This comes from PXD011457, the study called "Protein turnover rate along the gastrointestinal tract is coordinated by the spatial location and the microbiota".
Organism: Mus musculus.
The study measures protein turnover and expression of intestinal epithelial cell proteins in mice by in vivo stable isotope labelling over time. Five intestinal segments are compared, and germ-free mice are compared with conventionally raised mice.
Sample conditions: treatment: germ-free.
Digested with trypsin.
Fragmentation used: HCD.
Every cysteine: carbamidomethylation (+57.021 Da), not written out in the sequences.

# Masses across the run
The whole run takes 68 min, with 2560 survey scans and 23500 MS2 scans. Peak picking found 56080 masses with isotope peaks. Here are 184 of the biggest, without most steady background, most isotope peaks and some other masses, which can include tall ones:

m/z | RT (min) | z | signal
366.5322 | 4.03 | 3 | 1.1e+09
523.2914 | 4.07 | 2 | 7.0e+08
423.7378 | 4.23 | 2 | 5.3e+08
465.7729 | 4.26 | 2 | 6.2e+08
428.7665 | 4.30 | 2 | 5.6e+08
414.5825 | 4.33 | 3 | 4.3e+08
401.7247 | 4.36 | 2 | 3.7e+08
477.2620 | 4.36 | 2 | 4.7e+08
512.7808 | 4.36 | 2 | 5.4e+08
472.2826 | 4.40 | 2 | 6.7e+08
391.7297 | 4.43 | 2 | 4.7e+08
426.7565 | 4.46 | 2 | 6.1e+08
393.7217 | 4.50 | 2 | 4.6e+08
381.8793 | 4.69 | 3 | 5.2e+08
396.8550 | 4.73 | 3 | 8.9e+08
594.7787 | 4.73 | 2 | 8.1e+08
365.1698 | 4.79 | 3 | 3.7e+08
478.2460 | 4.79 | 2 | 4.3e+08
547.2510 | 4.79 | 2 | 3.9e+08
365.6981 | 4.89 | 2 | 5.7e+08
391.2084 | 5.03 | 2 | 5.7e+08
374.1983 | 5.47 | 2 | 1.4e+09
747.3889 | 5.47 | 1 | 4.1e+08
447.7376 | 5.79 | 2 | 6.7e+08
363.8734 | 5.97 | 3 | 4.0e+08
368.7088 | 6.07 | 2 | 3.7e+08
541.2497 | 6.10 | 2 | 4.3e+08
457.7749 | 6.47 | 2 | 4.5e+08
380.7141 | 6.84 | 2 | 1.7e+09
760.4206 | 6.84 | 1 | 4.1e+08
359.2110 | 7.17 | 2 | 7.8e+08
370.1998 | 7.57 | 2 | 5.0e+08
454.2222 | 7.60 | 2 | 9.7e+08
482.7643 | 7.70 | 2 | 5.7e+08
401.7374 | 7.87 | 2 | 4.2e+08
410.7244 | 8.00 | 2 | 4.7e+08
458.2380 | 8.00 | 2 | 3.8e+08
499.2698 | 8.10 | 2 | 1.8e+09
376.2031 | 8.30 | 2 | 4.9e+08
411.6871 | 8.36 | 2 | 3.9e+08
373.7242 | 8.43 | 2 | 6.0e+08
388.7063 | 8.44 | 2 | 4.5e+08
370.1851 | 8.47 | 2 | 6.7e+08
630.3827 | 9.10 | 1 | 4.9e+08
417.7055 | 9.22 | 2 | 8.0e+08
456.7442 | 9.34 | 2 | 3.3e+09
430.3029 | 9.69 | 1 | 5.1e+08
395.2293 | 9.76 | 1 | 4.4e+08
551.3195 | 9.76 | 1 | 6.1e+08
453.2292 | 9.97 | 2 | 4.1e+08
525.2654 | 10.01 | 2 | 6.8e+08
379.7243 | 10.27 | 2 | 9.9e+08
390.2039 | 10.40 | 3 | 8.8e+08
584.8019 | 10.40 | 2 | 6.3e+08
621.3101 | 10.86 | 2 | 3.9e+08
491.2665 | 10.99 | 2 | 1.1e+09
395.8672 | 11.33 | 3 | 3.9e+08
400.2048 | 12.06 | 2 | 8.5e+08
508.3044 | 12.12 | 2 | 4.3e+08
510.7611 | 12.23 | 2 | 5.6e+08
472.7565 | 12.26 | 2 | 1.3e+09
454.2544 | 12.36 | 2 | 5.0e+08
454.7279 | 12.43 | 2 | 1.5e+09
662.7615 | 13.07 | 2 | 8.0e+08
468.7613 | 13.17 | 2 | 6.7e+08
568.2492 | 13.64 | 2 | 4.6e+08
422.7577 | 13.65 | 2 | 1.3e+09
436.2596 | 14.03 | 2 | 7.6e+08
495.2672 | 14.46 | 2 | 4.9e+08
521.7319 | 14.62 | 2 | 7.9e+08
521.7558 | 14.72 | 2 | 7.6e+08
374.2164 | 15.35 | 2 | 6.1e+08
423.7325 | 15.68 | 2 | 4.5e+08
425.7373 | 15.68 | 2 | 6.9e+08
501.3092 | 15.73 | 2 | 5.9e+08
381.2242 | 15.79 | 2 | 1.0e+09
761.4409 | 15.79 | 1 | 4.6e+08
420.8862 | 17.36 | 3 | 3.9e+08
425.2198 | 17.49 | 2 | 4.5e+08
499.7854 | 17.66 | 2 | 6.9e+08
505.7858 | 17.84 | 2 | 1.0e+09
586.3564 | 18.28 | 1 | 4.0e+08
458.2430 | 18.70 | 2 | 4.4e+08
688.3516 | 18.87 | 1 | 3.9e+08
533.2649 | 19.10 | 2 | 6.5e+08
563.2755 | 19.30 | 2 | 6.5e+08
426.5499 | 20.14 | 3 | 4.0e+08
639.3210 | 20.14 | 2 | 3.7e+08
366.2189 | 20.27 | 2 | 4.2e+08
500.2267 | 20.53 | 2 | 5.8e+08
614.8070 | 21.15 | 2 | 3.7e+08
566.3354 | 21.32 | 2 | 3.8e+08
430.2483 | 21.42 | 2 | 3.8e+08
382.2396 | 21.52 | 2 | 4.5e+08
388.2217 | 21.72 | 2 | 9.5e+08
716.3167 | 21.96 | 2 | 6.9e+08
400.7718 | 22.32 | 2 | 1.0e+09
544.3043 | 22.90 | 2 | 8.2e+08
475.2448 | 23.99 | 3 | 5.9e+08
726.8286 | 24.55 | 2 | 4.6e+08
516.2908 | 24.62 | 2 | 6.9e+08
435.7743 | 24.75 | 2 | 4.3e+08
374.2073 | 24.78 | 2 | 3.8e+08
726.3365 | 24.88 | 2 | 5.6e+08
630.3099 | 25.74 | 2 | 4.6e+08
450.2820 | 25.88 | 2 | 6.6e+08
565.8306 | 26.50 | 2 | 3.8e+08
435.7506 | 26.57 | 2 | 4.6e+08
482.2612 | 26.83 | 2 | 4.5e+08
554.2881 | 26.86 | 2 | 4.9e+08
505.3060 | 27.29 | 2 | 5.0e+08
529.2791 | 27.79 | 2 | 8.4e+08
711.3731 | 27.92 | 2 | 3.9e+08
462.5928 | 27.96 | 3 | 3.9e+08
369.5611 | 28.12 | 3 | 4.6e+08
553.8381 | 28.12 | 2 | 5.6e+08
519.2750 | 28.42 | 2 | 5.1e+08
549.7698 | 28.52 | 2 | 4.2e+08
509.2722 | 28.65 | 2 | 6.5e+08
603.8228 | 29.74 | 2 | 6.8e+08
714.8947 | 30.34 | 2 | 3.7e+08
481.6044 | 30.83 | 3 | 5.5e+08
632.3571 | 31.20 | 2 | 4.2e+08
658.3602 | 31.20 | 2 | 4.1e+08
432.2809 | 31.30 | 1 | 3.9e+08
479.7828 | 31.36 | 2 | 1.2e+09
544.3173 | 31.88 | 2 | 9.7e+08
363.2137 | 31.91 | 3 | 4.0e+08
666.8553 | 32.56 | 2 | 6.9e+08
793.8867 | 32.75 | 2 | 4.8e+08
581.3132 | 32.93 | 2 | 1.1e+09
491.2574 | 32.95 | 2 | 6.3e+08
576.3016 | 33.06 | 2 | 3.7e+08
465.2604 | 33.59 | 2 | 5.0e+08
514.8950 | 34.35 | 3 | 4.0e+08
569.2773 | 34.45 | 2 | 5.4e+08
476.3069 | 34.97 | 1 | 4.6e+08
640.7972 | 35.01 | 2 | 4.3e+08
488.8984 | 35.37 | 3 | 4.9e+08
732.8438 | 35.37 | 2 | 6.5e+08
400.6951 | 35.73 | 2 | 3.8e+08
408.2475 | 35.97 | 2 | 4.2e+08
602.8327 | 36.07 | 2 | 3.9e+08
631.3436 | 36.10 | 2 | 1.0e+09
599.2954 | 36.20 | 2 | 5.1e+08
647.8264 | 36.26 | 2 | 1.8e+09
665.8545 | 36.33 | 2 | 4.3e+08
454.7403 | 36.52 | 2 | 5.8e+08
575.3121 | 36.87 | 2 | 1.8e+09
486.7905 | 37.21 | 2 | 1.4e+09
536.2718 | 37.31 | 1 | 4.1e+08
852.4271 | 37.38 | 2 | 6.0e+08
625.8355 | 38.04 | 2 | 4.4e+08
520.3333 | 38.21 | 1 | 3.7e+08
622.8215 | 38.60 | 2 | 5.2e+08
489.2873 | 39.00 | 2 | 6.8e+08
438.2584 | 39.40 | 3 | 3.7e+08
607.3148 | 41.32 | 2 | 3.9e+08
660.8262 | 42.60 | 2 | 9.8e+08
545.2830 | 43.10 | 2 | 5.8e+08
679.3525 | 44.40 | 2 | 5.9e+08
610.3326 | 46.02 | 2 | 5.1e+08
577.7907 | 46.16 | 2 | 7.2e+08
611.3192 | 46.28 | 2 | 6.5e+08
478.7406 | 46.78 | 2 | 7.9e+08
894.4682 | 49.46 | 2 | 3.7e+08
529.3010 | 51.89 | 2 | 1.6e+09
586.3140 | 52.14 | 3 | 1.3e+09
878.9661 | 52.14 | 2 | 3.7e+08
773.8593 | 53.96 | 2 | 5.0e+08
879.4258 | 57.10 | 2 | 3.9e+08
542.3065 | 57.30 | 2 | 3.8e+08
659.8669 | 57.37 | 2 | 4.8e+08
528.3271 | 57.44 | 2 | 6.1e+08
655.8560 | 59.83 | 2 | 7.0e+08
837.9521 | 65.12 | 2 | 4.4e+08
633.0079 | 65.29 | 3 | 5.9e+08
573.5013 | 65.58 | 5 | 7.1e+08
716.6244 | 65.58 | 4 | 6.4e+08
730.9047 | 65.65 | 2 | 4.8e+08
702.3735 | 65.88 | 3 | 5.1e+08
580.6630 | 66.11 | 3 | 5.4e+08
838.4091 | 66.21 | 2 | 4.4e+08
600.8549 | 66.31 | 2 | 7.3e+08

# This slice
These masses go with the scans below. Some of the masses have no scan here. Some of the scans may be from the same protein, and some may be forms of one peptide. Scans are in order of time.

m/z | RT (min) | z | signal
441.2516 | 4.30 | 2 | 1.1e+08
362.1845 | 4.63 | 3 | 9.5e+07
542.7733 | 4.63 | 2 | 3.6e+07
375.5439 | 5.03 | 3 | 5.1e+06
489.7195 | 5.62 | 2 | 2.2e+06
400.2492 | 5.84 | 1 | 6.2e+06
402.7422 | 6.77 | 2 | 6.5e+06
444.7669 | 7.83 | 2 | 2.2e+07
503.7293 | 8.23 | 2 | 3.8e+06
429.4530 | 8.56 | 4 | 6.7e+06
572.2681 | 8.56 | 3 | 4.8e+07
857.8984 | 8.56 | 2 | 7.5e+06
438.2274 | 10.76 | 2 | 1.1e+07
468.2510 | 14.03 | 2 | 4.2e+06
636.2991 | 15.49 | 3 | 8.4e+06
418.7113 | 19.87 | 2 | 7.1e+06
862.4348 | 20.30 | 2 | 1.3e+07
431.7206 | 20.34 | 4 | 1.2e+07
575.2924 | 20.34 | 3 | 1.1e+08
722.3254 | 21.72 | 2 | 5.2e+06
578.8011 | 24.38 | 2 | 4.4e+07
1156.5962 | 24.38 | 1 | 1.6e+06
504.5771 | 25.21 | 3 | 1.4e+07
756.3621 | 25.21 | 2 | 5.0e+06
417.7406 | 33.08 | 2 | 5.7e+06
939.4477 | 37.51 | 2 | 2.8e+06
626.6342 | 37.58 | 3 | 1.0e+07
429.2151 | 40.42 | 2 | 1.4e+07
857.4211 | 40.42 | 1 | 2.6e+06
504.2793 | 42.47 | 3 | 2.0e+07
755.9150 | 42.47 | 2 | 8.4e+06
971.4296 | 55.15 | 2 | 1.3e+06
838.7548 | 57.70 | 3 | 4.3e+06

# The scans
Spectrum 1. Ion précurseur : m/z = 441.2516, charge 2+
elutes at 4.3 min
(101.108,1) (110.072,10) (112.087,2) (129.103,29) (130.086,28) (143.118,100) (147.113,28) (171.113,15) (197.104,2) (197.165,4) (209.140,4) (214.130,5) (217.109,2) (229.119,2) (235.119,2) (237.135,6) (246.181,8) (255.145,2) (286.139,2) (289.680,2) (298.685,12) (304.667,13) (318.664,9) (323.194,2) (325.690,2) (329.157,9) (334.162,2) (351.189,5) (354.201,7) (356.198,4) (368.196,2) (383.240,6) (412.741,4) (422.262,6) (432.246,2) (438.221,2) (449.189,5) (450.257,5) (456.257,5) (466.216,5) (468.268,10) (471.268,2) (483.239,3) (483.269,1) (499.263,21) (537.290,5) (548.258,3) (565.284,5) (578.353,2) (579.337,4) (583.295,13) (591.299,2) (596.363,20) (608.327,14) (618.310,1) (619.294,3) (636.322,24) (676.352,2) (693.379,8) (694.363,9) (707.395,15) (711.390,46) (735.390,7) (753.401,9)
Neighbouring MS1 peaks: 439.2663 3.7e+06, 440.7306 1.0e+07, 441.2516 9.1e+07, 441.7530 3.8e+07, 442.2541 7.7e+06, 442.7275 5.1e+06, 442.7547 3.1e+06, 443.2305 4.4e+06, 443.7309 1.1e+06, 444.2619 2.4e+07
Possible sequences:
* GLDGRHVK, probability 0.99
From: Retinol-binding protein 2 (Rbp2, Q08652)
Peak labels: a_2 at 143.118; y_6 at 711.390; y_1-H2O at 129.103; y_1-NH3 at 130.086; y_1 at 147.113; b_6 at 636.322; b_5 at 499.263; y_5 at 596.363; b_2 at 171.113; a_7 at 707.395; a_6 at 608.327; y_5 2+ at 298.685; imm(H) at 110.072; internal-DGR at 329.157; y_6-NH3 at 694.363; b_6 2+ at 318.664; y_6-H2O at 693.379; y_2 at 246.181; b_7 at 735.390; y_3 at 383.240; internal-HV at 237.135; internal-GRH at 351.189; internal-GR at 214.130; internal-DGRH at 466.216; internal-GRHV at 450.257; internal-HV-CO at 209.140; y_6 2+ at 356.198; y_5-NH3 at 579.337; y_7 2+ at 412.741; b_6-NH3 at 619.294; a_5 at 471.268; parent-H2O 2+ at 432.246; imm(R-NH3) at 112.087; b_3 at 286.139; b_7 2+ at 368.196; internal-LD at 229.119; imm(K) at 101.108; b_6-H2O at 618.310

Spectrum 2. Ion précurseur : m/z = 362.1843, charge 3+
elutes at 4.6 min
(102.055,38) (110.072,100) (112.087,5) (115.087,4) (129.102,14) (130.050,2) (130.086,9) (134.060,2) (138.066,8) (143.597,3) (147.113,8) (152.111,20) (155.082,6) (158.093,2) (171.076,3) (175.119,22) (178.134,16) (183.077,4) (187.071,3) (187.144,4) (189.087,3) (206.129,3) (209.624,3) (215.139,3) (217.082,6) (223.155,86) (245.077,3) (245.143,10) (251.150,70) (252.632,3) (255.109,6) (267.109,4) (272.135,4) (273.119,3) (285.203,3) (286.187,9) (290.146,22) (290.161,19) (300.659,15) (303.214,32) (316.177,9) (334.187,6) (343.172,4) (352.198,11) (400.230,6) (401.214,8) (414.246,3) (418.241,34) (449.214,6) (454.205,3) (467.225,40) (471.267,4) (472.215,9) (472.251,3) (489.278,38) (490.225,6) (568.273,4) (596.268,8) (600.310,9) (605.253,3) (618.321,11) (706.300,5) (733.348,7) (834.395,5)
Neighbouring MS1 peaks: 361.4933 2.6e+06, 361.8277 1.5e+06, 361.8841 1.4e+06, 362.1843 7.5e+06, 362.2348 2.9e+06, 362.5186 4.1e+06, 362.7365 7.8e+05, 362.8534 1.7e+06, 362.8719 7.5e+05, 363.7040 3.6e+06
Possible sequences:
* HITDEADRK, probability 0.99
From: Tropomyosin alpha-4 chain (Tpm4, Q6IRU2)
Peak labels: imm(H) at 110.072; a_2 at 223.155; b_2 at 251.150; b_4 at 467.225; imm(E) at 102.055; y_4 at 489.278; y_3 at 418.241; y_2 at 303.214; y_2 2+ at 152.111; y_5-H2O 2+ at 300.659; y_1-H2O at 129.102; b_3 at 352.198; y_5 at 618.321; y_4 2+ at 245.143; internal-EADR at 472.215; y_2-NH3 at 286.187; y_5-H2O at 600.310; y_1-NH3 at 130.086; b_5 at 596.268; y_1 at 147.113; y_3-NH3 at 401.214; y_6 at 733.348; y_3-H2O at 400.230; b_3-H2O at 334.187; internal-TD at 217.082; b_4-H2O at 449.214; y_7 at 834.395; imm(R-NH3) at 112.087; internal-IT-CO at 187.144; internal-ADR at 343.172; internal-DR at 272.135; y_4-H2O at 471.267; a_5 at 568.273; y_4-NH3 at 472.251; internal-AD at 187.071; internal-IT at 215.139; y_2-NH3 2+ at 143.597; y_3 2+ at 209.624; internal-TD-CO at 189.087; internal-DE at 245.077; y_2-H2O at 285.203

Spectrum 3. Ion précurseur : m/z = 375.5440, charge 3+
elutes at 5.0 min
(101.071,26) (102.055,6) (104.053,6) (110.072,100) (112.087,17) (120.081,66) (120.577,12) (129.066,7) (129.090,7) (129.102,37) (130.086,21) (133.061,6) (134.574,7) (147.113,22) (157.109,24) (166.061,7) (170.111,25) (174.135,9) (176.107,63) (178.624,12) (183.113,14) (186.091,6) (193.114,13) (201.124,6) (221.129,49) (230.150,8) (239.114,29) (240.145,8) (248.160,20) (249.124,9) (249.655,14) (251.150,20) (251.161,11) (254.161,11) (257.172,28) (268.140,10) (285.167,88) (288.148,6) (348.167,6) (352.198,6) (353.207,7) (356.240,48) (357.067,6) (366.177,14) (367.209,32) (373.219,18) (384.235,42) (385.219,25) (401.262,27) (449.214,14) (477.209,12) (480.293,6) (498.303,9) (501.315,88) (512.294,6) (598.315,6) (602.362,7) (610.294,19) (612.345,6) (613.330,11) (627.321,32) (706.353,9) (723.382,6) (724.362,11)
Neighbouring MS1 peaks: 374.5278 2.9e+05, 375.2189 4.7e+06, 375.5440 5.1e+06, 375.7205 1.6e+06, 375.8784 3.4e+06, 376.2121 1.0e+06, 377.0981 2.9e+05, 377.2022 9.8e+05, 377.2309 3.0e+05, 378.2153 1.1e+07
Possible sequences:
* RQVQDLHTK, probability 0.99
From: Protein Hook homolog 1 (Hook1, Q8BIL5)
Peak labels: imm(H) at 110.072; b_2 at 285.167; a_3 at 356.240; b_3 at 384.235; y_1-H2O at 129.102; b_3-NH3 at 367.209; b_5 at 627.321; internal-HT at 239.114; a_2 at 257.172; imm(Q) at 101.071; y_3 at 385.219; y_1 at 147.113; y_1-NH3 at 130.086; y_2 at 248.160; internal-LH at 251.150; b_5-NH3 at 610.294; imm(R-NH3) at 112.087; y_4 2+ at 249.655; internal-DLH at 366.177; y_3 2+ at 193.114; y_6-NH3 at 724.362; y_5 at 613.330; b_2-NH3 at 268.140; y_4 at 498.303; y_2-H2O at 230.150; b_2-NH3 2+ at 134.574; b_4 at 512.294; y_4-H2O at 480.293; internal-LHT at 352.198; b_6-NH3 at 723.382

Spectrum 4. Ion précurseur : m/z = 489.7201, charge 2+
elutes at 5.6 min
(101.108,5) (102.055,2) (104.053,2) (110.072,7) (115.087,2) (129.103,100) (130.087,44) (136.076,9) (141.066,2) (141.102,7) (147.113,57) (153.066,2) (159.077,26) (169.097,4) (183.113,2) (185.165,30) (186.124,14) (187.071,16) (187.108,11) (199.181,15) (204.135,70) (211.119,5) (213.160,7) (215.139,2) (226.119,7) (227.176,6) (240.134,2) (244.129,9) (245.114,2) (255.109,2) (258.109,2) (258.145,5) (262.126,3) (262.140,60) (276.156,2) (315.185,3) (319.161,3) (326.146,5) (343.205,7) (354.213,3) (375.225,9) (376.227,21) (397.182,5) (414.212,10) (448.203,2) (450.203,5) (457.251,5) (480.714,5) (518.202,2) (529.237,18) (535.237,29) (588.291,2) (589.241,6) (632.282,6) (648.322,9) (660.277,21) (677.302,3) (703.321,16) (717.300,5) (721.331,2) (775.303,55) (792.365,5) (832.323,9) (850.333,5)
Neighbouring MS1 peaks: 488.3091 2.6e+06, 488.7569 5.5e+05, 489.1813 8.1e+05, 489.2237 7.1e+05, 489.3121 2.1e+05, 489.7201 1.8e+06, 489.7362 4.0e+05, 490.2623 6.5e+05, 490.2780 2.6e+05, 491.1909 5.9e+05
Possible sequences:
* DAARDMN[+0.9840]GK, probability 0.99
From: RNA-binding motif protein, X chromosome (Rbmx, Q9WV02) (or a close relative)
Peak labels: y_1-H2O at 129.103; y_2 at 204.135; y_1 at 147.113; b_7 at 775.303; y_1-NH3 at 130.087; a_2 at 159.077; b_6 at 660.277; b_5 at 529.237; y_6-H2O at 703.321; b_2 at 187.071; y_2-H2O at 186.124; y_2-NH3 at 187.108; b_4 at 414.212; b_8 at 832.323; a_6 at 632.282; imm(K) at 101.108; y_7 at 792.365; b_4-NH3 at 397.182; parent-H2O 2+ at 480.714; y_4 at 450.203; y_3 at 319.161; imm(M) at 104.053; b_3 at 258.109; y_6 at 721.331; internal-RDMN[+0.9840] at 518.202

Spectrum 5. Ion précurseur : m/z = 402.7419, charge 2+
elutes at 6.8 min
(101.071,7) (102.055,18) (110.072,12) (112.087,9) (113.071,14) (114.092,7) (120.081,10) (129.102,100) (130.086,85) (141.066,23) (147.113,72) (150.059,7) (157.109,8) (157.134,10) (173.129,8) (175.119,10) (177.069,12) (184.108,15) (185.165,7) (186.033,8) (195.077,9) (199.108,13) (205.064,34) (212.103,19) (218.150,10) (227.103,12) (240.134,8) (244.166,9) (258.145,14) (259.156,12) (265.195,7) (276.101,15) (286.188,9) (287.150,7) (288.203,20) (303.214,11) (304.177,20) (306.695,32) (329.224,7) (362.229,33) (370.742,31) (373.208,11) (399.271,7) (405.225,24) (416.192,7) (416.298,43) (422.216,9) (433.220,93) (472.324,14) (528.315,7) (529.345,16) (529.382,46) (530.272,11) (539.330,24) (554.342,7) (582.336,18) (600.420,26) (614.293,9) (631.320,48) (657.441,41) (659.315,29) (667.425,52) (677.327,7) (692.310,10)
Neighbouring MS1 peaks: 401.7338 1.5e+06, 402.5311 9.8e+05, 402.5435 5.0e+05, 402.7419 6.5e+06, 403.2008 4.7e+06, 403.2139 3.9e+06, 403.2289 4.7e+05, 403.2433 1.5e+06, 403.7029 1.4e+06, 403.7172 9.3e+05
Possible sequences:
* M[+15.9949]GAILRK, probability 0.99
From: Ornithine aminotransferase, mitochondrial (Oat, P29758)
Peak labels: y_1-H2O at 129.102; y_1-NH3 at 130.086; y_1 at 147.113; y_4 at 529.382; y_3 at 416.298; y_6 at 657.441; b_2 at 205.064; parent-CH4SO 2+ at 370.742; y_5 at 600.420; b_2-CH4SO at 141.066; b_3-CH4SO at 212.103; b_3 at 276.101; a_2 at 177.069; y_2 at 303.214; imm(R-NH3) at 112.087; y_2-NH3 at 286.188; y_6 2+ at 329.224; y_3-NH3 at 399.271; y_4 2+ at 265.195

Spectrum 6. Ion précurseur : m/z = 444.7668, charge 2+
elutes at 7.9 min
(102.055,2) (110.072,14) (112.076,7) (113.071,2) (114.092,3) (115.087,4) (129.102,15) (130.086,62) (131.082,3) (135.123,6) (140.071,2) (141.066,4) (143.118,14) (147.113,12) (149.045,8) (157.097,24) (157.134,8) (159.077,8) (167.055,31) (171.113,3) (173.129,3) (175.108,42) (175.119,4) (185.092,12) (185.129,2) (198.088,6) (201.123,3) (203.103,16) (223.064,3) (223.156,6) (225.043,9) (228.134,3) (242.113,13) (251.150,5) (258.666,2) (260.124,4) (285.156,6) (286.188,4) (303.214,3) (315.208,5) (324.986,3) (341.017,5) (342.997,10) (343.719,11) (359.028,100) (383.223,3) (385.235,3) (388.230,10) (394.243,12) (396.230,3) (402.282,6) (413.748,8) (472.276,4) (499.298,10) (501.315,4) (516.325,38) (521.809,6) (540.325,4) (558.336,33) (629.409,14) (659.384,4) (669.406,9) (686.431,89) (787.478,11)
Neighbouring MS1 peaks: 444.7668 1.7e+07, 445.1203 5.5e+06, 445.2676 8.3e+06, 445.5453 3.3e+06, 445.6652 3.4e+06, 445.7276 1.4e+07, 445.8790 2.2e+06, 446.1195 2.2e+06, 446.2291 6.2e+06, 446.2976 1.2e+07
Possible sequences:
* TTGINVRK, probability 0.99
From: T-complex protein 1 subunit delta (Cct4, P80315)
Peak labels: y_6 at 686.431; y_1-NH3 at 130.086; a_2 at 175.108; y_4 at 516.325; b_2 at 203.103; y_1-H2O at 129.102; y_5 at 629.409; internal-GI-CO at 143.118; b_3-H2O at 242.113; y_7 2+ at 394.243; y_1 at 147.113; b_2-H2O at 185.092; y_6 2+ at 343.719; y_7 at 787.478; y_4-NH3 at 499.298; y_6-NH3 at 669.406; internal-TG at 159.077; y_3 at 402.282; internal-GIN at 285.156; y_5 2+ at 315.208; b_3 at 260.124; y_2-NH3 at 286.188; internal-TG-H2O at 141.066; y_2 at 303.214; internal-TG-CO at 131.082; y_7-H2O 2+ at 385.235; internal-GI at 171.113; internal-IN at 228.134; y_4 2+ at 258.666

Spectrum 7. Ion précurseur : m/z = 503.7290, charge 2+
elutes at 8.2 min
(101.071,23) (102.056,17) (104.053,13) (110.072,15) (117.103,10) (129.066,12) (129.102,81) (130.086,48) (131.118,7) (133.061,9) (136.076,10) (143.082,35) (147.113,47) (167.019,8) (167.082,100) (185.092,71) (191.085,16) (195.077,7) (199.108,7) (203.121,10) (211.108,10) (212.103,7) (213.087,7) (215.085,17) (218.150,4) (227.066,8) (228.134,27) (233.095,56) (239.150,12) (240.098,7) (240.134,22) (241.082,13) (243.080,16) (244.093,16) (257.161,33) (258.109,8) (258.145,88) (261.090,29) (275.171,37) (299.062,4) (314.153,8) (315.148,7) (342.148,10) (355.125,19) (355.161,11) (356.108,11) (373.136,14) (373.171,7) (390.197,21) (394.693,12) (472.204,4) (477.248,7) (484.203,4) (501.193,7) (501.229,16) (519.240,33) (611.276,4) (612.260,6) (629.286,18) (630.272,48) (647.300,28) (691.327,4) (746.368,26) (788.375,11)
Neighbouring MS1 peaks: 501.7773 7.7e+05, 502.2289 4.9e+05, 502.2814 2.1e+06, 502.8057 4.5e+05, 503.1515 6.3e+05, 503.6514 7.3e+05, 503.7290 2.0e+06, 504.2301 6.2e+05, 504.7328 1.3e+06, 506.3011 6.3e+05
Possible sequences:
* EMVQEDQK, probability 0.99
From: ADP-ribosylation factor-binding protein GGA1 (Gga1, Q8R0H9)
Peak labels: y_2-NH3 at 258.145; y_1-H2O at 129.102; a_2 at 233.095; y_1-NH3 at 130.086; y_5-NH3 at 630.272; y_1 at 147.113; y_2 at 275.171; y_4 at 519.240; y_2-H2O at 257.161; b_2 at 261.090; y_5 at 647.300; internal-VQ at 228.134; y_6 at 746.368; imm(Q) at 101.071; y_3 at 390.197; internal-QED-H2O at 355.125; y_5-H2O at 629.286; a_1 at 102.056; b_2-H2O at 243.080; internal-DQ at 244.093; y_4-H2O at 501.229; internal-QED at 373.136; imm(M) at 104.053; b_3-H2O at 342.148; internal-QE at 258.109; internal-QEDQ at 501.193; y_5-H2O 2+ at 315.148; internal-QE-H2O at 240.098; y_3-NH3 at 373.171; internal-VQED at 472.204

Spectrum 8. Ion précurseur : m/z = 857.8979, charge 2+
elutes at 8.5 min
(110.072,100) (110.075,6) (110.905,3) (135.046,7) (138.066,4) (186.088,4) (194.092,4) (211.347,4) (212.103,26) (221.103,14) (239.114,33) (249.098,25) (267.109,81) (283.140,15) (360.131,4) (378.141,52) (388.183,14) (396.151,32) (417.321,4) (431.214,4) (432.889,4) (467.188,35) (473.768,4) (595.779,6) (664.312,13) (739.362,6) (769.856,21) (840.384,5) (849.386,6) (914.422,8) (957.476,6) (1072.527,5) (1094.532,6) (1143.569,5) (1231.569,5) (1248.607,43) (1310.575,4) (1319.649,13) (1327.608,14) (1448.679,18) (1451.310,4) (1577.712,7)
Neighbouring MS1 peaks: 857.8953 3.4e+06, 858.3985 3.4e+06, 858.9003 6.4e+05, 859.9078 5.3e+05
Possible sequences:
* HEEAPGHRPTTNPNAS, probability 0.99
From: Cysteine and glycine-rich protein 1 (Csrp1, P97315)
Peak labels: imm(H) at 110.072; b_2 at 267.109; b_3-H2O at 378.141; y_12 at 1248.607; b_4 at 467.188; a_2 at 239.114; b_3 at 396.151; internal-NP at 212.103; b_2-H2O at 249.098; b_14 2+ at 769.856; y_14 at 1448.679; internal-PNA at 283.140; y_4 at 388.183; b_12 at 1327.608; y_13 at 1319.649; b_12 2+ at 664.312; b_8 at 914.422; y_15 at 1577.712; y_9 at 957.476; parent-NH3 2+ at 849.386; y_10 at 1094.532; y_12-NH3 at 1231.569; b_12-NH3 at 1310.575; internal-NA at 186.088

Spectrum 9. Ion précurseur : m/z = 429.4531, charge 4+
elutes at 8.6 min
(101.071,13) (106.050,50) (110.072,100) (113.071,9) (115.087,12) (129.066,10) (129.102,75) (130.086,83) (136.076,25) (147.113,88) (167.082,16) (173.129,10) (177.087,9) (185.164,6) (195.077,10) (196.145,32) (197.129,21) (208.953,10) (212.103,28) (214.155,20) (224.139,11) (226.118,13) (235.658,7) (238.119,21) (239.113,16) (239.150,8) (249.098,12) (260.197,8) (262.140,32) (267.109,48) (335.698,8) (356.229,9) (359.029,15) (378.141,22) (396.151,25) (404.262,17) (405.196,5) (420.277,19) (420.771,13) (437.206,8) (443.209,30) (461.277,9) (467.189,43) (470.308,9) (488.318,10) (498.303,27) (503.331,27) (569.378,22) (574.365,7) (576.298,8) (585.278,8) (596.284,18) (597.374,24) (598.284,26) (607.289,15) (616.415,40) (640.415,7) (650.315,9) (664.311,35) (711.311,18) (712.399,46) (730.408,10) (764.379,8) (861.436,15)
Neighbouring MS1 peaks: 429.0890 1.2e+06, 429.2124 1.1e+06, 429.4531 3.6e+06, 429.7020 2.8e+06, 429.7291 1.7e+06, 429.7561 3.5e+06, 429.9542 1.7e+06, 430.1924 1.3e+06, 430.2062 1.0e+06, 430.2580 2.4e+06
The same neutral mass as scan 8, at another charge and at about the same time. The peaks in common include that scan's b_2, b_3, b_4 and b_12 2+.
Possible sequences:
* HEEAPGHRPTTNPNAS, probability 0.90
From: Cysteine and glycine-rich protein 1 (Csrp1, P97315)
Peak labels: imm(H) at 110.072; y_1 at 106.050; b_2 at 267.109; b_4 at 467.189; b_12 2+ at 664.311; b_12 3+ at 443.209; b_11-H2O 2+ at 598.284; b_3 at 396.151; b_3-H2O at 378.141; a_2 at 239.113; b_11 2+ at 607.289; internal-APG at 226.118; b_2-H2O at 249.098; y_2 at 177.087; b_11 3+ at 405.196

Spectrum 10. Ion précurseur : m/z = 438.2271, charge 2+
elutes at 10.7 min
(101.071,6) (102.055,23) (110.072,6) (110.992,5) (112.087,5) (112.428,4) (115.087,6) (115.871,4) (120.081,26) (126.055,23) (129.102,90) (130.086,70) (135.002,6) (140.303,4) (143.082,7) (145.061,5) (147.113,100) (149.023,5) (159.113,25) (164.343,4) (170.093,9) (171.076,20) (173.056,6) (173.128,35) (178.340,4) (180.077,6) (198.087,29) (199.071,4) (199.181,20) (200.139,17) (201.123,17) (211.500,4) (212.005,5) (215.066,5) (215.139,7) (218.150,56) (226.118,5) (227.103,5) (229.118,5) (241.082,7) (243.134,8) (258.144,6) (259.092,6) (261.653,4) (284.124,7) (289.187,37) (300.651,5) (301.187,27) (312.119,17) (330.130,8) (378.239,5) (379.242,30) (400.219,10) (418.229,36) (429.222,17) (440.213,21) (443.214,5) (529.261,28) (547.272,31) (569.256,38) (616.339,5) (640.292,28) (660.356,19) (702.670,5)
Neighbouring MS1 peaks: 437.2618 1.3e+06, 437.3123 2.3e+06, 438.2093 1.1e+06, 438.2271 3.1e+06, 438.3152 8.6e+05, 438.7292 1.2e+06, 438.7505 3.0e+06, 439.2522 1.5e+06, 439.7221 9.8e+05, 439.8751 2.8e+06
Possible sequences:
* QSLEEAAK, probability 0.90
From: Desmoplakin (Dsp, E9Q557)
Peak labels: y_1 at 147.113; y_1-H2O at 129.102; y_1-NH3 at 130.086; y_2 at 218.150; b_5-H2O at 569.256; y_3 at 289.187; y_4 at 418.229; y_5 at 547.272; b_2-H2O at 198.087; y_5-H2O at 529.261; b_6-H2O at 640.292; a_3 at 301.187; imm(E) at 102.055; b_4-H2O at 440.213; y_6 at 660.356; y_2-NH3 at 201.123; y_2-H2O at 200.139; parent-H2O 2+ at 429.222; internal-EEA-H2O at 312.119; y_4-H2O at 400.219; internal-LE at 243.134; internal-EEA at 330.130; internal-EE-H2O at 241.082; internal-LE-CO at 215.139; internal-AA at 143.082; a_1 at 101.071; internal-EE at 259.092; internal-AA-CO at 115.087; internal-LEEA at 443.214; b_2-NH3 at 199.071

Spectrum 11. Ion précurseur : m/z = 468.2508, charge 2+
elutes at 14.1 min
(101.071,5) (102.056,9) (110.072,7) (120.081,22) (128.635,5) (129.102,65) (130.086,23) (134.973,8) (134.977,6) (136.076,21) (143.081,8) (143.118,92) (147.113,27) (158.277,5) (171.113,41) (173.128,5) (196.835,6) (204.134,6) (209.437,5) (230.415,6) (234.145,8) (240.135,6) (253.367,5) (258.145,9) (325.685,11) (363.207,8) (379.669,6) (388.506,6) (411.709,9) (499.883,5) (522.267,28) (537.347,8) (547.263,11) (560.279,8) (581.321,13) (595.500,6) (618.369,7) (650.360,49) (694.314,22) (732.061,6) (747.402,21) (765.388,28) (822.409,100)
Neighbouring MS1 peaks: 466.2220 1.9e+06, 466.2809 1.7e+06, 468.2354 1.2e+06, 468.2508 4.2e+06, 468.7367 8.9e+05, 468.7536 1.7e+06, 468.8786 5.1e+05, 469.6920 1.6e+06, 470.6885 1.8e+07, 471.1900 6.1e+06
Possible sequences:
* IGDAFREK, probability 0.75
* something else, probability 0.25
From: Alpha-aminoadipic semialdehyde dehydrogenase (Aldh7a1, Q9DBF1), if the peptide is right
Peak labels: y_7 at 822.409; a_2 at 143.118; y_1-H2O at 129.102; y_5 at 650.360; b_2 at 171.113; y_6 at 765.388; y_1 at 147.113; y_1-NH3 at 130.086; imm(F) at 120.081; y_5 2+ at 325.685; y_7 2+ at 411.709; imm(E) at 102.056; a_3 at 258.145

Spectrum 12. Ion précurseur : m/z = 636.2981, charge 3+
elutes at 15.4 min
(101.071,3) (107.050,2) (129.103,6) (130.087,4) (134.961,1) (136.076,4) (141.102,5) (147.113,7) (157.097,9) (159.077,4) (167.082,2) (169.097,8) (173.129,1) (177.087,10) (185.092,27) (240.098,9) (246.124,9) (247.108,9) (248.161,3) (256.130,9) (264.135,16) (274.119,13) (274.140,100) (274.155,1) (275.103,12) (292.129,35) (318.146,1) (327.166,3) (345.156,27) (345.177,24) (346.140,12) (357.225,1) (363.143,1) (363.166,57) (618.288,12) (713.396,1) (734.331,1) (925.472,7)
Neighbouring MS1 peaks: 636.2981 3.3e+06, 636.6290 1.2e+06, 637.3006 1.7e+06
Possible sequences: unidentified

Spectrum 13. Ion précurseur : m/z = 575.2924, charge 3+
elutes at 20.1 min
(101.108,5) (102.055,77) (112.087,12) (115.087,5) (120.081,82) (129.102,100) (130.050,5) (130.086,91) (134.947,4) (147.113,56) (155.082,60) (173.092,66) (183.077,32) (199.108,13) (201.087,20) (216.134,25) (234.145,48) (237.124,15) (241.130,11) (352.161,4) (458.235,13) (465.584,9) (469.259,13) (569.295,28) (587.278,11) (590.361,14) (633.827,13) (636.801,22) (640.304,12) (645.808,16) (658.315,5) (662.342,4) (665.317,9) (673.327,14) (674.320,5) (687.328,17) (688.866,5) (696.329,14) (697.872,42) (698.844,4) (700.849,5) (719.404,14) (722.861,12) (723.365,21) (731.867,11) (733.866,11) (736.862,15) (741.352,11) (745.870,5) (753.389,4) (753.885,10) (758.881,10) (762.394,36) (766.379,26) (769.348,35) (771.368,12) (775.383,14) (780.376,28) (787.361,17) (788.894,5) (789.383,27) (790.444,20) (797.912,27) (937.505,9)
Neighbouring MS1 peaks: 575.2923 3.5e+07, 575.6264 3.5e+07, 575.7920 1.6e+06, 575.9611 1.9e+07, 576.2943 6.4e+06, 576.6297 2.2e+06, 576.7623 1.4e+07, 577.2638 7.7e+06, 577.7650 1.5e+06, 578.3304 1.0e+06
Possible sequences:
* EAETRAEFAERTVSK, probability 0.99
From: Tropomyosin alpha-4 chain (Tpm4, Q6IRU2)
Peak labels: y_1-H2O at 129.102; y_1-NH3 at 130.086; imm(F) at 120.081; a_1 at 102.055; a_2 at 173.092; y_1 at 147.113; y_2 at 234.145; y_12 2+ at 697.872; y_13 2+ at 762.394; b_7-H2O at 769.348; b_2-H2O at 183.077; b_14-H2O 2+ at 780.376; y_10 2+ at 569.295; b_14 2+ at 789.383; y_14 2+ at 797.912; y_2-H2O at 216.134; b_11-H2O 2+ at 636.801; y_7 at 790.444; b_2 at 201.087; b_12-H2O 2+ at 687.328; b_7 at 787.361; b_11 2+ at 645.808; b_13-H2O 2+ at 736.862; y_6 at 719.404; y_5 at 590.361; b_12 2+ at 696.329; internal-AETR at 458.235; y_8 2+ at 469.259; b_6-H2O at 640.304; imm(R-NH3) at 112.087; b_5 at 587.278; y_13-NH3 2+ at 753.885; y_8 at 937.505; y_12 3+ at 465.584; b_6 at 658.315; y_12-H2O 2+ at 688.866; b_13 2+ at 745.870; imm(K) at 101.108; y_13-H2O 2+ at 753.389

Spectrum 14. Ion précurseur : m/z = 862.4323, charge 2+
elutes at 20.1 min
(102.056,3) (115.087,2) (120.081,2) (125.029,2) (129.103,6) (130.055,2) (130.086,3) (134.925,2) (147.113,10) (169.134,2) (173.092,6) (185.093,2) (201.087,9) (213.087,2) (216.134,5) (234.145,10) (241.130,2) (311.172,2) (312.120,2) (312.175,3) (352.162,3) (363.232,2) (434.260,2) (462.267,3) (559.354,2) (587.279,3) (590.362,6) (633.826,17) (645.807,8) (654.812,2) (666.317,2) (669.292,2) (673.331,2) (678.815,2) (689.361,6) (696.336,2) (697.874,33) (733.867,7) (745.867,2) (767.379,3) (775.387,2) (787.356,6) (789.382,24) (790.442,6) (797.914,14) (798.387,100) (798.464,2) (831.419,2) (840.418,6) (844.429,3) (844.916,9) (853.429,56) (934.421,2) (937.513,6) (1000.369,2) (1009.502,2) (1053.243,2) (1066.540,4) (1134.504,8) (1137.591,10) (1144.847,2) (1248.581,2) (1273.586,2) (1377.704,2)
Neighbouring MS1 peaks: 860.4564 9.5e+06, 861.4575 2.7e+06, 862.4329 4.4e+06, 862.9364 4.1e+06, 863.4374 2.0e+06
The same neutral mass as scan 13, at another charge and at about the same time. The peaks in common include scan 13's b_14 2+, y_1, y_2, y_5, y_7, y_8, y_12 2+ and y_14 2+.
Possible sequences:
* EAETRAEFAERTVSK, probability 0.99
From: Tropomyosin alpha-4 chain (Tpm4, Q6IRU2)
Peak labels: parent-H2O 2+ at 853.429; y_12 2+ at 697.874; b_14 2+ at 789.382; y_14 2+ at 797.914; y_10 at 1137.591; y_1 at 147.113; y_2 at 234.145; b_2 at 201.087; b_10 at 1134.504; b_11 2+ at 645.807; y_8 at 937.513; y_12-NH3 2+ at 689.361; y_5 at 590.362; y_1-H2O at 129.103; a_2 at 173.092; b_7 at 787.356; y_7 at 790.442; y_2-H2O at 216.134; a_1 at 102.056; b_5 at 587.279; y_1-NH3 at 130.086; b_11-NH3 at 1273.586; b_13 2+ at 745.867; y_12-NH3 at 1377.704; b_8 at 934.421; b_3-H2O at 312.120; y_4 at 434.260; imm(F) at 120.081; b_12 2+ at 696.336

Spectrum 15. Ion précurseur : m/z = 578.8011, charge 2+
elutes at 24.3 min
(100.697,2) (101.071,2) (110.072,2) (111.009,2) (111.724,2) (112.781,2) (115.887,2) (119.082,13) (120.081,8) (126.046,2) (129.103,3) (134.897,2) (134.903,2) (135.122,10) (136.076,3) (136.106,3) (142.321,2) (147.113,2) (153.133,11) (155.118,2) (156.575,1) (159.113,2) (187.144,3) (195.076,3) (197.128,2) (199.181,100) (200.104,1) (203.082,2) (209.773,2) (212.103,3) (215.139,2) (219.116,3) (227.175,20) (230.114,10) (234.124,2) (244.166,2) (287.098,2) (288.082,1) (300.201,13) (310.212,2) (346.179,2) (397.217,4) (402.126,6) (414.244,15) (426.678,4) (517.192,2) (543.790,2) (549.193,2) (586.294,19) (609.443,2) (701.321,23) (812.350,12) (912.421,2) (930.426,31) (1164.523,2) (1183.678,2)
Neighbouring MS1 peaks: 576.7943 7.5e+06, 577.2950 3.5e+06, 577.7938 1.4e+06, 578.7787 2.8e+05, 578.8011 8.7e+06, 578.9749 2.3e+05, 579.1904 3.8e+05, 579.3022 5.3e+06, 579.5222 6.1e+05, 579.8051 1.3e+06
Possible sequences:
* IITQDGDNFK[+6.0201], probability 0.99
From: Retinol-binding protein 2 (Rbp2, Q08652)
Peak labels: a_2 at 199.181; y_8 at 930.426; y_6 at 701.321; b_2 at 227.175; y_5 at 586.294; y_3 at 414.244; y_2 at 300.201; y_7-NH3 at 812.350; y_1 at 153.133; internal-TQ at 230.114; y_1-H2O at 135.122; imm(F) at 120.081; internal-DGDN at 402.126; y_3-NH3 at 397.217; internal-TQ-H2O at 212.103; internal-IT-CO at 187.144; y_1-NH3 at 136.106; y_8-H2O at 912.421; internal-GDN at 287.098; internal-IT-H2O at 197.128; b_3-H2O at 310.212; internal-IT at 215.139; imm(Q) at 101.071; internal-DGD at 288.082

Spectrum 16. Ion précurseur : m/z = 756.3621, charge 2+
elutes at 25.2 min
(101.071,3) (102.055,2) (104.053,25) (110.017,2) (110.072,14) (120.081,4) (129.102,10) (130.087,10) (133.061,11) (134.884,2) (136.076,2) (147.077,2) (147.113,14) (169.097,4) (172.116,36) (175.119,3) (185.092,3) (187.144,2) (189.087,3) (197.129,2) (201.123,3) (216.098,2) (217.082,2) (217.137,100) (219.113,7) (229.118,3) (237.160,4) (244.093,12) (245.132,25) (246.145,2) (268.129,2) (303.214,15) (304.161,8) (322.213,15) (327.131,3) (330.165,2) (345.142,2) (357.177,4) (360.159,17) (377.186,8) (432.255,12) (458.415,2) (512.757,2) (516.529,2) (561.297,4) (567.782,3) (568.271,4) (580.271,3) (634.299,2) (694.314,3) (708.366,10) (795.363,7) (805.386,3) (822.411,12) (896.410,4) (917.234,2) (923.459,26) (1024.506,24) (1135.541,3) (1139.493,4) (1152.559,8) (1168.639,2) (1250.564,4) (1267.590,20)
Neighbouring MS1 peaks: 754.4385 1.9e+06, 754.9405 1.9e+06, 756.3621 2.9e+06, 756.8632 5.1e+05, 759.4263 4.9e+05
Possible sequences:
* MLDQTTNFEERK, probability 0.99
From: Smoothelin (Smtn, Q921U8)
Peak labels: a_2 at 217.137; y_7 at 923.459; imm(M) at 104.053; b_2 at 245.132; y_8 at 1024.506; y_10 at 1267.590; b_3 at 360.159; y_2 at 303.214; y_1 at 147.113; y_6 at 822.411; internal-DQ at 244.093; y_3 at 432.255; y_5 at 708.366; y_1-H2O at 129.102; y_1-NH3 at 130.087; y_9 at 1152.559; y_4 at 561.297; y_10-NH3 at 1250.564; imm(F) at 120.081; y_9-NH3 2+ at 568.271; internal-LDQ at 357.177; internal-LD at 229.118; y_9-NH3 at 1135.541; y_6-NH3 at 805.386; internal-LD-CO at 201.123; imm(Q) at 101.071; internal-DQT-H2O at 327.131; y_9-H2O 2+ at 567.782; internal-TN at 216.098; imm(E) at 102.055; y_10 2+ at 634.299; internal-DQT at 345.142; y_8 2+ at 512.757

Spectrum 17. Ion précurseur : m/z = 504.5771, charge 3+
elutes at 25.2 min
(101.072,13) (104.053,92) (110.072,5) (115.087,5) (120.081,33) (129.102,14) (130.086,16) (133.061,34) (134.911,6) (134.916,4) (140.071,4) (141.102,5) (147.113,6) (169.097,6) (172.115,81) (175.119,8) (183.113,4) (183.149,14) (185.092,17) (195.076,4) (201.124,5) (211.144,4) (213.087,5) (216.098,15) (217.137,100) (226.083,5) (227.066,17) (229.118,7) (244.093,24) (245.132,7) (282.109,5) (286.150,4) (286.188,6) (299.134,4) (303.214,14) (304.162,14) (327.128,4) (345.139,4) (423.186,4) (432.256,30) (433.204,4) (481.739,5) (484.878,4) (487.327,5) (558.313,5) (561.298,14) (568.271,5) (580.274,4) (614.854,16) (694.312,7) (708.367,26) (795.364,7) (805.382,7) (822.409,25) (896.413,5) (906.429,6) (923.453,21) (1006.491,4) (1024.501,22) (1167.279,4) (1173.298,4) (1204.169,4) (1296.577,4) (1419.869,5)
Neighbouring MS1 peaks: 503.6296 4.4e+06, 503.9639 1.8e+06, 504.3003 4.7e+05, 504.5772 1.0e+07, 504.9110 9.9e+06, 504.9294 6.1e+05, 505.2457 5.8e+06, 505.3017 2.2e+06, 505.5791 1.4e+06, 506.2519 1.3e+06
The same neutral mass as scan 16, at another charge and at about the same time. Recurring here: that scan's y_1, y_2, y_3, y_4, y_5, y_6, y_7 and y_8.
Possible sequences:
* MLDQTTNFEERK, probability 0.99
From: Smoothelin (Smtn, Q921U8)
Peak labels: a_2 at 217.137; imm(M) at 104.053; imm(F) at 120.081; y_3 at 432.256; y_5 at 708.367; y_6 at 822.409; internal-DQ at 244.093; y_8 at 1024.501; y_7 at 923.453; y_1-NH3 at 130.086; internal-TN at 216.098; y_1-H2O at 129.102; y_4 at 561.298; y_2 at 303.214; imm(Q) at 101.072; y_6-NH3 at 805.382; internal-LD at 229.118; b_2 at 245.132; y_1 at 147.113; y_2-NH3 at 286.188; y_7-NH3 at 906.429; y_9-NH3 2+ at 568.271; internal-LD-CO at 201.124; internal-DQT-H2O at 327.128; internal-DQT at 345.139; internal-ER at 286.150; y_8-H2O at 1006.491

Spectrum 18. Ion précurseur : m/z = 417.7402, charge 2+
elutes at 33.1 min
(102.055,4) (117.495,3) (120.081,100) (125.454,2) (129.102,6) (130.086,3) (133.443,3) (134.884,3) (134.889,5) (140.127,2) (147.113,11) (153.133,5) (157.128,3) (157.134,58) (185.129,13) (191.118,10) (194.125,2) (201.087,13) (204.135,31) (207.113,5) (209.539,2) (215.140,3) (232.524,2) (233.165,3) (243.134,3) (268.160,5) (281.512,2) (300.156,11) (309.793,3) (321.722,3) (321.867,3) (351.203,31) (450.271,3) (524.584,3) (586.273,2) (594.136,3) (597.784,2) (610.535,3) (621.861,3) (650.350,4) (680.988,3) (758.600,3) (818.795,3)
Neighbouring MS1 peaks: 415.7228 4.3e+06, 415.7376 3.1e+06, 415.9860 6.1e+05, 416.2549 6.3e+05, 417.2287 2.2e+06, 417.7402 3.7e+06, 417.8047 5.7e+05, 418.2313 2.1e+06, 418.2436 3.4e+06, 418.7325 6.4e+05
Possible sequences:
* ALEAVFGK, probability 0.98
From: RNA-binding motif protein, X chromosome (Rbmx, Q9WV02) (or a close relative)
Peak labels: imm(F) at 120.081; a_2 at 157.134; y_2 at 204.135; y_3 at 351.203; internal-EA at 201.087; b_2 at 185.129; y_1 at 147.113; internal-EAV at 300.156; y_1-H2O at 129.102; imm(E) at 102.055; y_6 at 650.350; internal-LE-CO at 215.140; internal-LE at 243.134; y_4 at 450.271; y_1-NH3 at 130.086

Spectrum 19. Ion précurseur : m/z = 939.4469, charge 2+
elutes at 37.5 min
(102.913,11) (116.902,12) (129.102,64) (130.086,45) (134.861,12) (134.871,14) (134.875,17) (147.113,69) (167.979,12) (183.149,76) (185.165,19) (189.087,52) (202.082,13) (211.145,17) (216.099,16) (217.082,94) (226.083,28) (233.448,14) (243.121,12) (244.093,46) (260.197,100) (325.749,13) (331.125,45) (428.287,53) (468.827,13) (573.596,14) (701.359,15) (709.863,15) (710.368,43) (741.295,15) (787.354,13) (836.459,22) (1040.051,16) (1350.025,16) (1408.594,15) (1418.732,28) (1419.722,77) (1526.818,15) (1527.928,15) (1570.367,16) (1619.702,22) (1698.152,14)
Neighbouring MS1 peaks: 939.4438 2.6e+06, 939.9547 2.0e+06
Possible sequences:
* SENEPIENEAARYDLK, probability 0.90
From: Succinate--CoA ligase [GDP-forming] subunit beta, mitochondrial (Suclg2, Q9Z2I8)
Peak labels: y_2 at 260.197; b_2 at 217.082; y_1 at 147.113; y_1-H2O at 129.102; a_2 at 189.087; b_3 at 331.125; y_1-NH3 at 130.086; y_12 at 1418.732; y_7 at 836.459; y_12 2+ at 709.863; y_12-NH3 2+ at 701.359

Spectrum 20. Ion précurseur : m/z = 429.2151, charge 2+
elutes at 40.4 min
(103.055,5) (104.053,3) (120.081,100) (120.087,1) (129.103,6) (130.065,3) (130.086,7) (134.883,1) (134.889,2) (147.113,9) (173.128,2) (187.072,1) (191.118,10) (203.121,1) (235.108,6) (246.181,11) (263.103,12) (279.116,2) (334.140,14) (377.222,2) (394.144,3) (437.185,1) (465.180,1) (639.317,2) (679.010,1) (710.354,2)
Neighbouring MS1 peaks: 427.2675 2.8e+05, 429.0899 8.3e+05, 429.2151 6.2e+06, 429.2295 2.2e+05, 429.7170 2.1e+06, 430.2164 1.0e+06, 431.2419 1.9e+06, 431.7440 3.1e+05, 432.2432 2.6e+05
Possible sequences:
* FADFMVK, probability 0.99
From: Glycine--tRNA ligase (Gars1, Q9CZD3)
Peak labels: imm(F) at 120.081; b_3 at 334.140; internal-DF at 263.103; y_2 at 246.181; a_2 at 191.118; y_1 at 147.113; y_1-NH3 at 130.086; y_1-H2O at 129.103; internal-DF-CO at 235.108; imm(M) at 104.053; internal-DFM at 394.144; y_5 at 639.317; internal-FM at 279.116; y_3 at 377.222; y_6 at 710.354; internal-AD at 187.072; internal-ADFM at 465.180

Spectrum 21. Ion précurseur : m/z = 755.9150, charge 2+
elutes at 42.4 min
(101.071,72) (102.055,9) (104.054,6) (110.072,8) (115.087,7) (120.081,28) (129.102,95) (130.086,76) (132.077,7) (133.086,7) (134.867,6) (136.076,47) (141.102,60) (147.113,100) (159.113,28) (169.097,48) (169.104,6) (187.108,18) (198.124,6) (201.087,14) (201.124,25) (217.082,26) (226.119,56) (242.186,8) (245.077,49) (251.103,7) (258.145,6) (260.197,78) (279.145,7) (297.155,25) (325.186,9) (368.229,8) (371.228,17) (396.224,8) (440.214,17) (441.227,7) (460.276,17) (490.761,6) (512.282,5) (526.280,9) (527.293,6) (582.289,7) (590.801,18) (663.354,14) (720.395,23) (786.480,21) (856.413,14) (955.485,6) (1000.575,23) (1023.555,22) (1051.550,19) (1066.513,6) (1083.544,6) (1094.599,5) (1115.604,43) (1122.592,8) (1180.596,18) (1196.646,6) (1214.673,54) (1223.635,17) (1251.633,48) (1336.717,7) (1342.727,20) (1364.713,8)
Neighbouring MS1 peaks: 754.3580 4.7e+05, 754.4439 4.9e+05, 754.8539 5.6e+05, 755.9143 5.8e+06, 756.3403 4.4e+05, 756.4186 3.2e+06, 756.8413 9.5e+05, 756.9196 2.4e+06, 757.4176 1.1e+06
Possible sequences:
* APQVDVDRAVAELK, probability 0.99
From: Glycine--tRNA ligase (Gars1, Q9CZD3)
Peak labels: y_1 at 147.113; y_1-H2O at 129.102; y_2 at 260.197; y_1-NH3 at 130.086; imm(Q) at 101.071; a_2 at 141.102; internal-PQ at 226.119; y_11 at 1214.673; b_12 at 1251.633; b_2 at 169.097; y_10 at 1115.604; b_3 at 297.155; y_13 2+ at 720.395; y_9 at 1000.575; a_10 at 1023.555; y_7 at 786.480; y_12 at 1342.727; b_10 at 1051.550; y_4 at 460.276; a_12 at 1223.635; y_3-H2O at 371.228; internal-PQVD at 440.214; internal-AE at 201.087; y_12-NH3 2+ at 663.354; imm(E) at 102.055; b_10 2+ at 526.280; internal-PQV at 325.186; b_13 at 1364.713; b_11 at 1122.592; b_4 at 396.224; y_2-H2O at 242.186; a_4 at 368.229; b_3-H2O at 279.145; a_13 at 1336.717; b_8 2+ at 441.227; internal-PQ-CO at 198.124; a_11 at 1094.599

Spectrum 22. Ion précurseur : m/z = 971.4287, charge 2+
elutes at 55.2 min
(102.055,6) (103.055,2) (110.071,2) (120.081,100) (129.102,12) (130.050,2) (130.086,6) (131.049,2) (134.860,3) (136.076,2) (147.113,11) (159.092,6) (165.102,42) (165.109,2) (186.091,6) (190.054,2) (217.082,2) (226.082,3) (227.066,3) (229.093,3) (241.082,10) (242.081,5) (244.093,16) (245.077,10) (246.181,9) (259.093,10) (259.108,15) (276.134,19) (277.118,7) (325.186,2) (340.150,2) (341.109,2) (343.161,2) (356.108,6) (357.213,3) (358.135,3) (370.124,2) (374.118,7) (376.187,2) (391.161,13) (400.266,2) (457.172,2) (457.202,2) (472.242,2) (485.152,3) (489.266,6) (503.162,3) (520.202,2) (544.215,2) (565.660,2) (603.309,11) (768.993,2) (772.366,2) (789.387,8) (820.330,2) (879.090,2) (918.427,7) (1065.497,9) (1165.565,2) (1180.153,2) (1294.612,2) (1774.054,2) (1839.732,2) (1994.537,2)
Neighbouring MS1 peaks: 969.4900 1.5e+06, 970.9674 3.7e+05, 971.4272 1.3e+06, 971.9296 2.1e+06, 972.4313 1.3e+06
Possible sequences:
* FQDEEEVFEWNNEVK, probability 0.99
From: Alpha-aminoadipic semialdehyde dehydrogenase (Aldh7a1, Q9DBF1)
Peak labels: imm(F) at 120.081; b_2 at 276.134; internal-QD at 244.093; b_2-NH3 at 259.108; b_3 at 391.161; y_1-H2O at 129.102; y_5 at 603.309; y_1 at 147.113; internal-DE at 245.077; internal-EE-H2O at 241.082; internal-EE at 259.093; y_8 at 1065.497; y_2 at 246.181; y_6 at 789.387; internal-DEE at 374.118; internal-FE at 277.118; y_7 at 918.427; y_4 at 489.266; y_1-NH3 at 130.086; imm(W) at 159.092; imm(E) at 102.055; internal-DEE-H2O at 356.108; internal-NNE at 358.135; y_3-H2O at 357.213; internal-DE-H2O at 227.066; internal-DEEE at 503.162; internal-NN at 229.093; internal-DE-CO at 217.082; internal-NEV at 343.161; y_4-NH3 at 472.242; internal-EWNN at 544.215; y_6-NH3 at 772.366; internal-NNEV at 457.202; b_4 at 520.202; internal-EVF at 376.187

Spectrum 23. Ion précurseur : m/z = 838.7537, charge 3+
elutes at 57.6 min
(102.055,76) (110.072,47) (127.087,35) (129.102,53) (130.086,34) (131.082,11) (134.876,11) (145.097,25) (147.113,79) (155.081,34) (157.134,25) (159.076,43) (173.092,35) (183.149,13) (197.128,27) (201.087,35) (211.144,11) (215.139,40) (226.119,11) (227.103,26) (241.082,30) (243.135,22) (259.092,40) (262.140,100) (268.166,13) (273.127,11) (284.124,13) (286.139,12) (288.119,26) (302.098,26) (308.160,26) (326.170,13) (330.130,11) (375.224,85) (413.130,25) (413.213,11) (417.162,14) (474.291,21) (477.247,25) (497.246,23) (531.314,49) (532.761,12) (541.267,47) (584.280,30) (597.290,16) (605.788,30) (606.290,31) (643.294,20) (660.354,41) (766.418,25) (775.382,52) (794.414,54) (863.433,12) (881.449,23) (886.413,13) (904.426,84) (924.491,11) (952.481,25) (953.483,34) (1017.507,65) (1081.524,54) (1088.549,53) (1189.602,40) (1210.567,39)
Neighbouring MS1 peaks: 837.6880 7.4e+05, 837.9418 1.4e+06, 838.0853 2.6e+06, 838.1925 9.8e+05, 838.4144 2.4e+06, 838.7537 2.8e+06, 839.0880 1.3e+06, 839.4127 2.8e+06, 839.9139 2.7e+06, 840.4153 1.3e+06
Possible sequences:
* GPEGRSPLSAEELTAIEDEGVLDK as its M+2 isotope, probability 0.99
From: Smoothelin (Smtn, Q921U8)
Peak labels: y_2 at 262.140; y_3 at 375.224; y_8 at 904.426; y_1 at 147.113; imm(E) at 102.055; y_9 at 1017.507; b_11 at 1081.524; b_8 at 794.414; y_10 at 1088.549; y_1-H2O at 129.102; y_7 at 775.382; y_5 at 531.314; b_11 2+ at 541.267; internal-SA at 159.076; y_6 at 660.354; internal-LT at 215.139; internal-EE at 259.092; y_11 at 1189.602; b_12 at 1210.567; a_2 at 127.087; internal-AE at 201.087; internal-TA at 173.092; b_10 iso1 at 953.483; b_2 at 155.081; y_1-NH3 at 130.086; b_12 2+ iso1 at 606.290; b_12 2+ at 605.788; b_6 at 584.280; internal-EE-H2O at 241.082; internal-LT-H2O at 197.128; internal-SAE at 288.119; internal-PE at 227.103; internal-DEG at 302.098; b_10 at 952.481; internal-TA-CO at 145.097; a_8 at 766.418; b_5 at 497.246; b_9 at 881.449; internal-EL at 243.135; y_4 at 474.291; internal-SAEE at 417.162; b_3 at 284.124; internal-PL-CO at 183.149; y_8-H2O at 886.413; internal-EGV at 286.139; b_9-H2O at 863.433; a_10 at 924.491; internal-AEE at 330.130; internal-SA-CO at 131.082; internal-PL at 211.144

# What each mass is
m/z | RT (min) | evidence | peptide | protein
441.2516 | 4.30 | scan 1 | GLDGRHVK | Rbp2
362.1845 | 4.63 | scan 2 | HITDEADRK | Tpm4
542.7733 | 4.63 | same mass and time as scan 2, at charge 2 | HITDEADRK | Tpm4
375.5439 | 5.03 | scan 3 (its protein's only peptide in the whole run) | RQVQDLHTK | Hook1 (rests on one peptide)
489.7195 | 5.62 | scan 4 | DAARDMN[+0.9840]GK | Rbmx (or a close relative)
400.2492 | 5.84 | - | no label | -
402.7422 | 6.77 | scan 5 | M[+15.9949]GAILRK | Oat
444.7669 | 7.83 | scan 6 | TTGINVRK | Cct4
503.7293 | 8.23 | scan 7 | EMVQEDQK | Gga1
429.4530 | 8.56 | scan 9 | HEEAPGHRPTTNPNAS | Csrp1
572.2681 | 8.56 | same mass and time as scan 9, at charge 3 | HEEAPGHRPTTNPNAS | Csrp1
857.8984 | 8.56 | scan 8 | HEEAPGHRPTTNPNAS | Csrp1
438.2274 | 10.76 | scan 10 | QSLEEAAK | Dsp
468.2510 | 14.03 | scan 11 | IGDAFREK (uncertain) | Aldh7a1, if the peptide is right
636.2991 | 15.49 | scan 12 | no label | -
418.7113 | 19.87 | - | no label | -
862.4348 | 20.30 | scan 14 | EAETRAEFAERTVSK | Tpm4
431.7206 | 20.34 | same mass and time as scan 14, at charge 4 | EAETRAEFAERTVSK | Tpm4
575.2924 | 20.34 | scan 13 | EAETRAEFAERTVSK | Tpm4
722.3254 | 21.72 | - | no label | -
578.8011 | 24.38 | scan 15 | IITQDGDNFK[+6.0201] | Rbp2
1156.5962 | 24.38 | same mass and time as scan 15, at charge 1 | IITQDGDNFK[+6.0201] | Rbp2
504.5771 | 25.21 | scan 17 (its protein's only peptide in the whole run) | MLDQTTNFEERK | Smtn (rests on one peptide)
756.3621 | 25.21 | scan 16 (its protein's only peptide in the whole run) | MLDQTTNFEERK | Smtn (rests on one peptide)
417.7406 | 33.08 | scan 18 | ALEAVFGK | Rbmx (or a close relative)
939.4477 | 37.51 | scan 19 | SENEPIENEAARYDLK | Suclg2
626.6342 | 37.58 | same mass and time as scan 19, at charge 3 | SENEPIENEAARYDLK | Suclg2
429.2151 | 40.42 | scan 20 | FADFMVK | Gars1
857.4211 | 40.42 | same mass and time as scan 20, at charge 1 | FADFMVK | Gars1
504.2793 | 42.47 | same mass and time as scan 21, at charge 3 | APQVDVDRAVAELK | Gars1
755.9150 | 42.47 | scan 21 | APQVDVDRAVAELK | Gars1
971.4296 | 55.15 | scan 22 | FQDEEEVFEWNNEVK | Aldh7a1
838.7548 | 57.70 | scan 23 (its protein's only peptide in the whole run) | GPEGRSPLSAEELTAIEDEGVLDK as its M+2 isotope | Smtn (rests on one peptide)

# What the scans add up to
- Scans 1 and 15: 2 peptides of Retinol-binding protein 2 (Rbp2, Q08652). These scans cover residues 42-51 and 77-84 of its 134 residues.
- Scans 2, 13 and 14: 2 peptides of Tropomyosin alpha-4 chain (Tpm4, Q6IRU2). These scans cover residues 117-125 and 198-212 of its 248 residues.
- Scans 4 and 18: 2 peptides of RNA-binding motif protein, X chromosome (Rbmx, Q9WV02). These scans cover residues 23-30 and 64-72 of its 391 residues. Each could also come from a close relative.
- Scans 16, 17 and 23: 2 peptides of Smoothelin (Smtn, Q921U8). These scans cover residues 569-604 of its 923 residues.
- Scans 20 and 21: 2 peptides of Glycine--tRNA ligase (Gars1, Q9CZD3). These scans cover residues 76-89 and 188-194 of its 729 residues.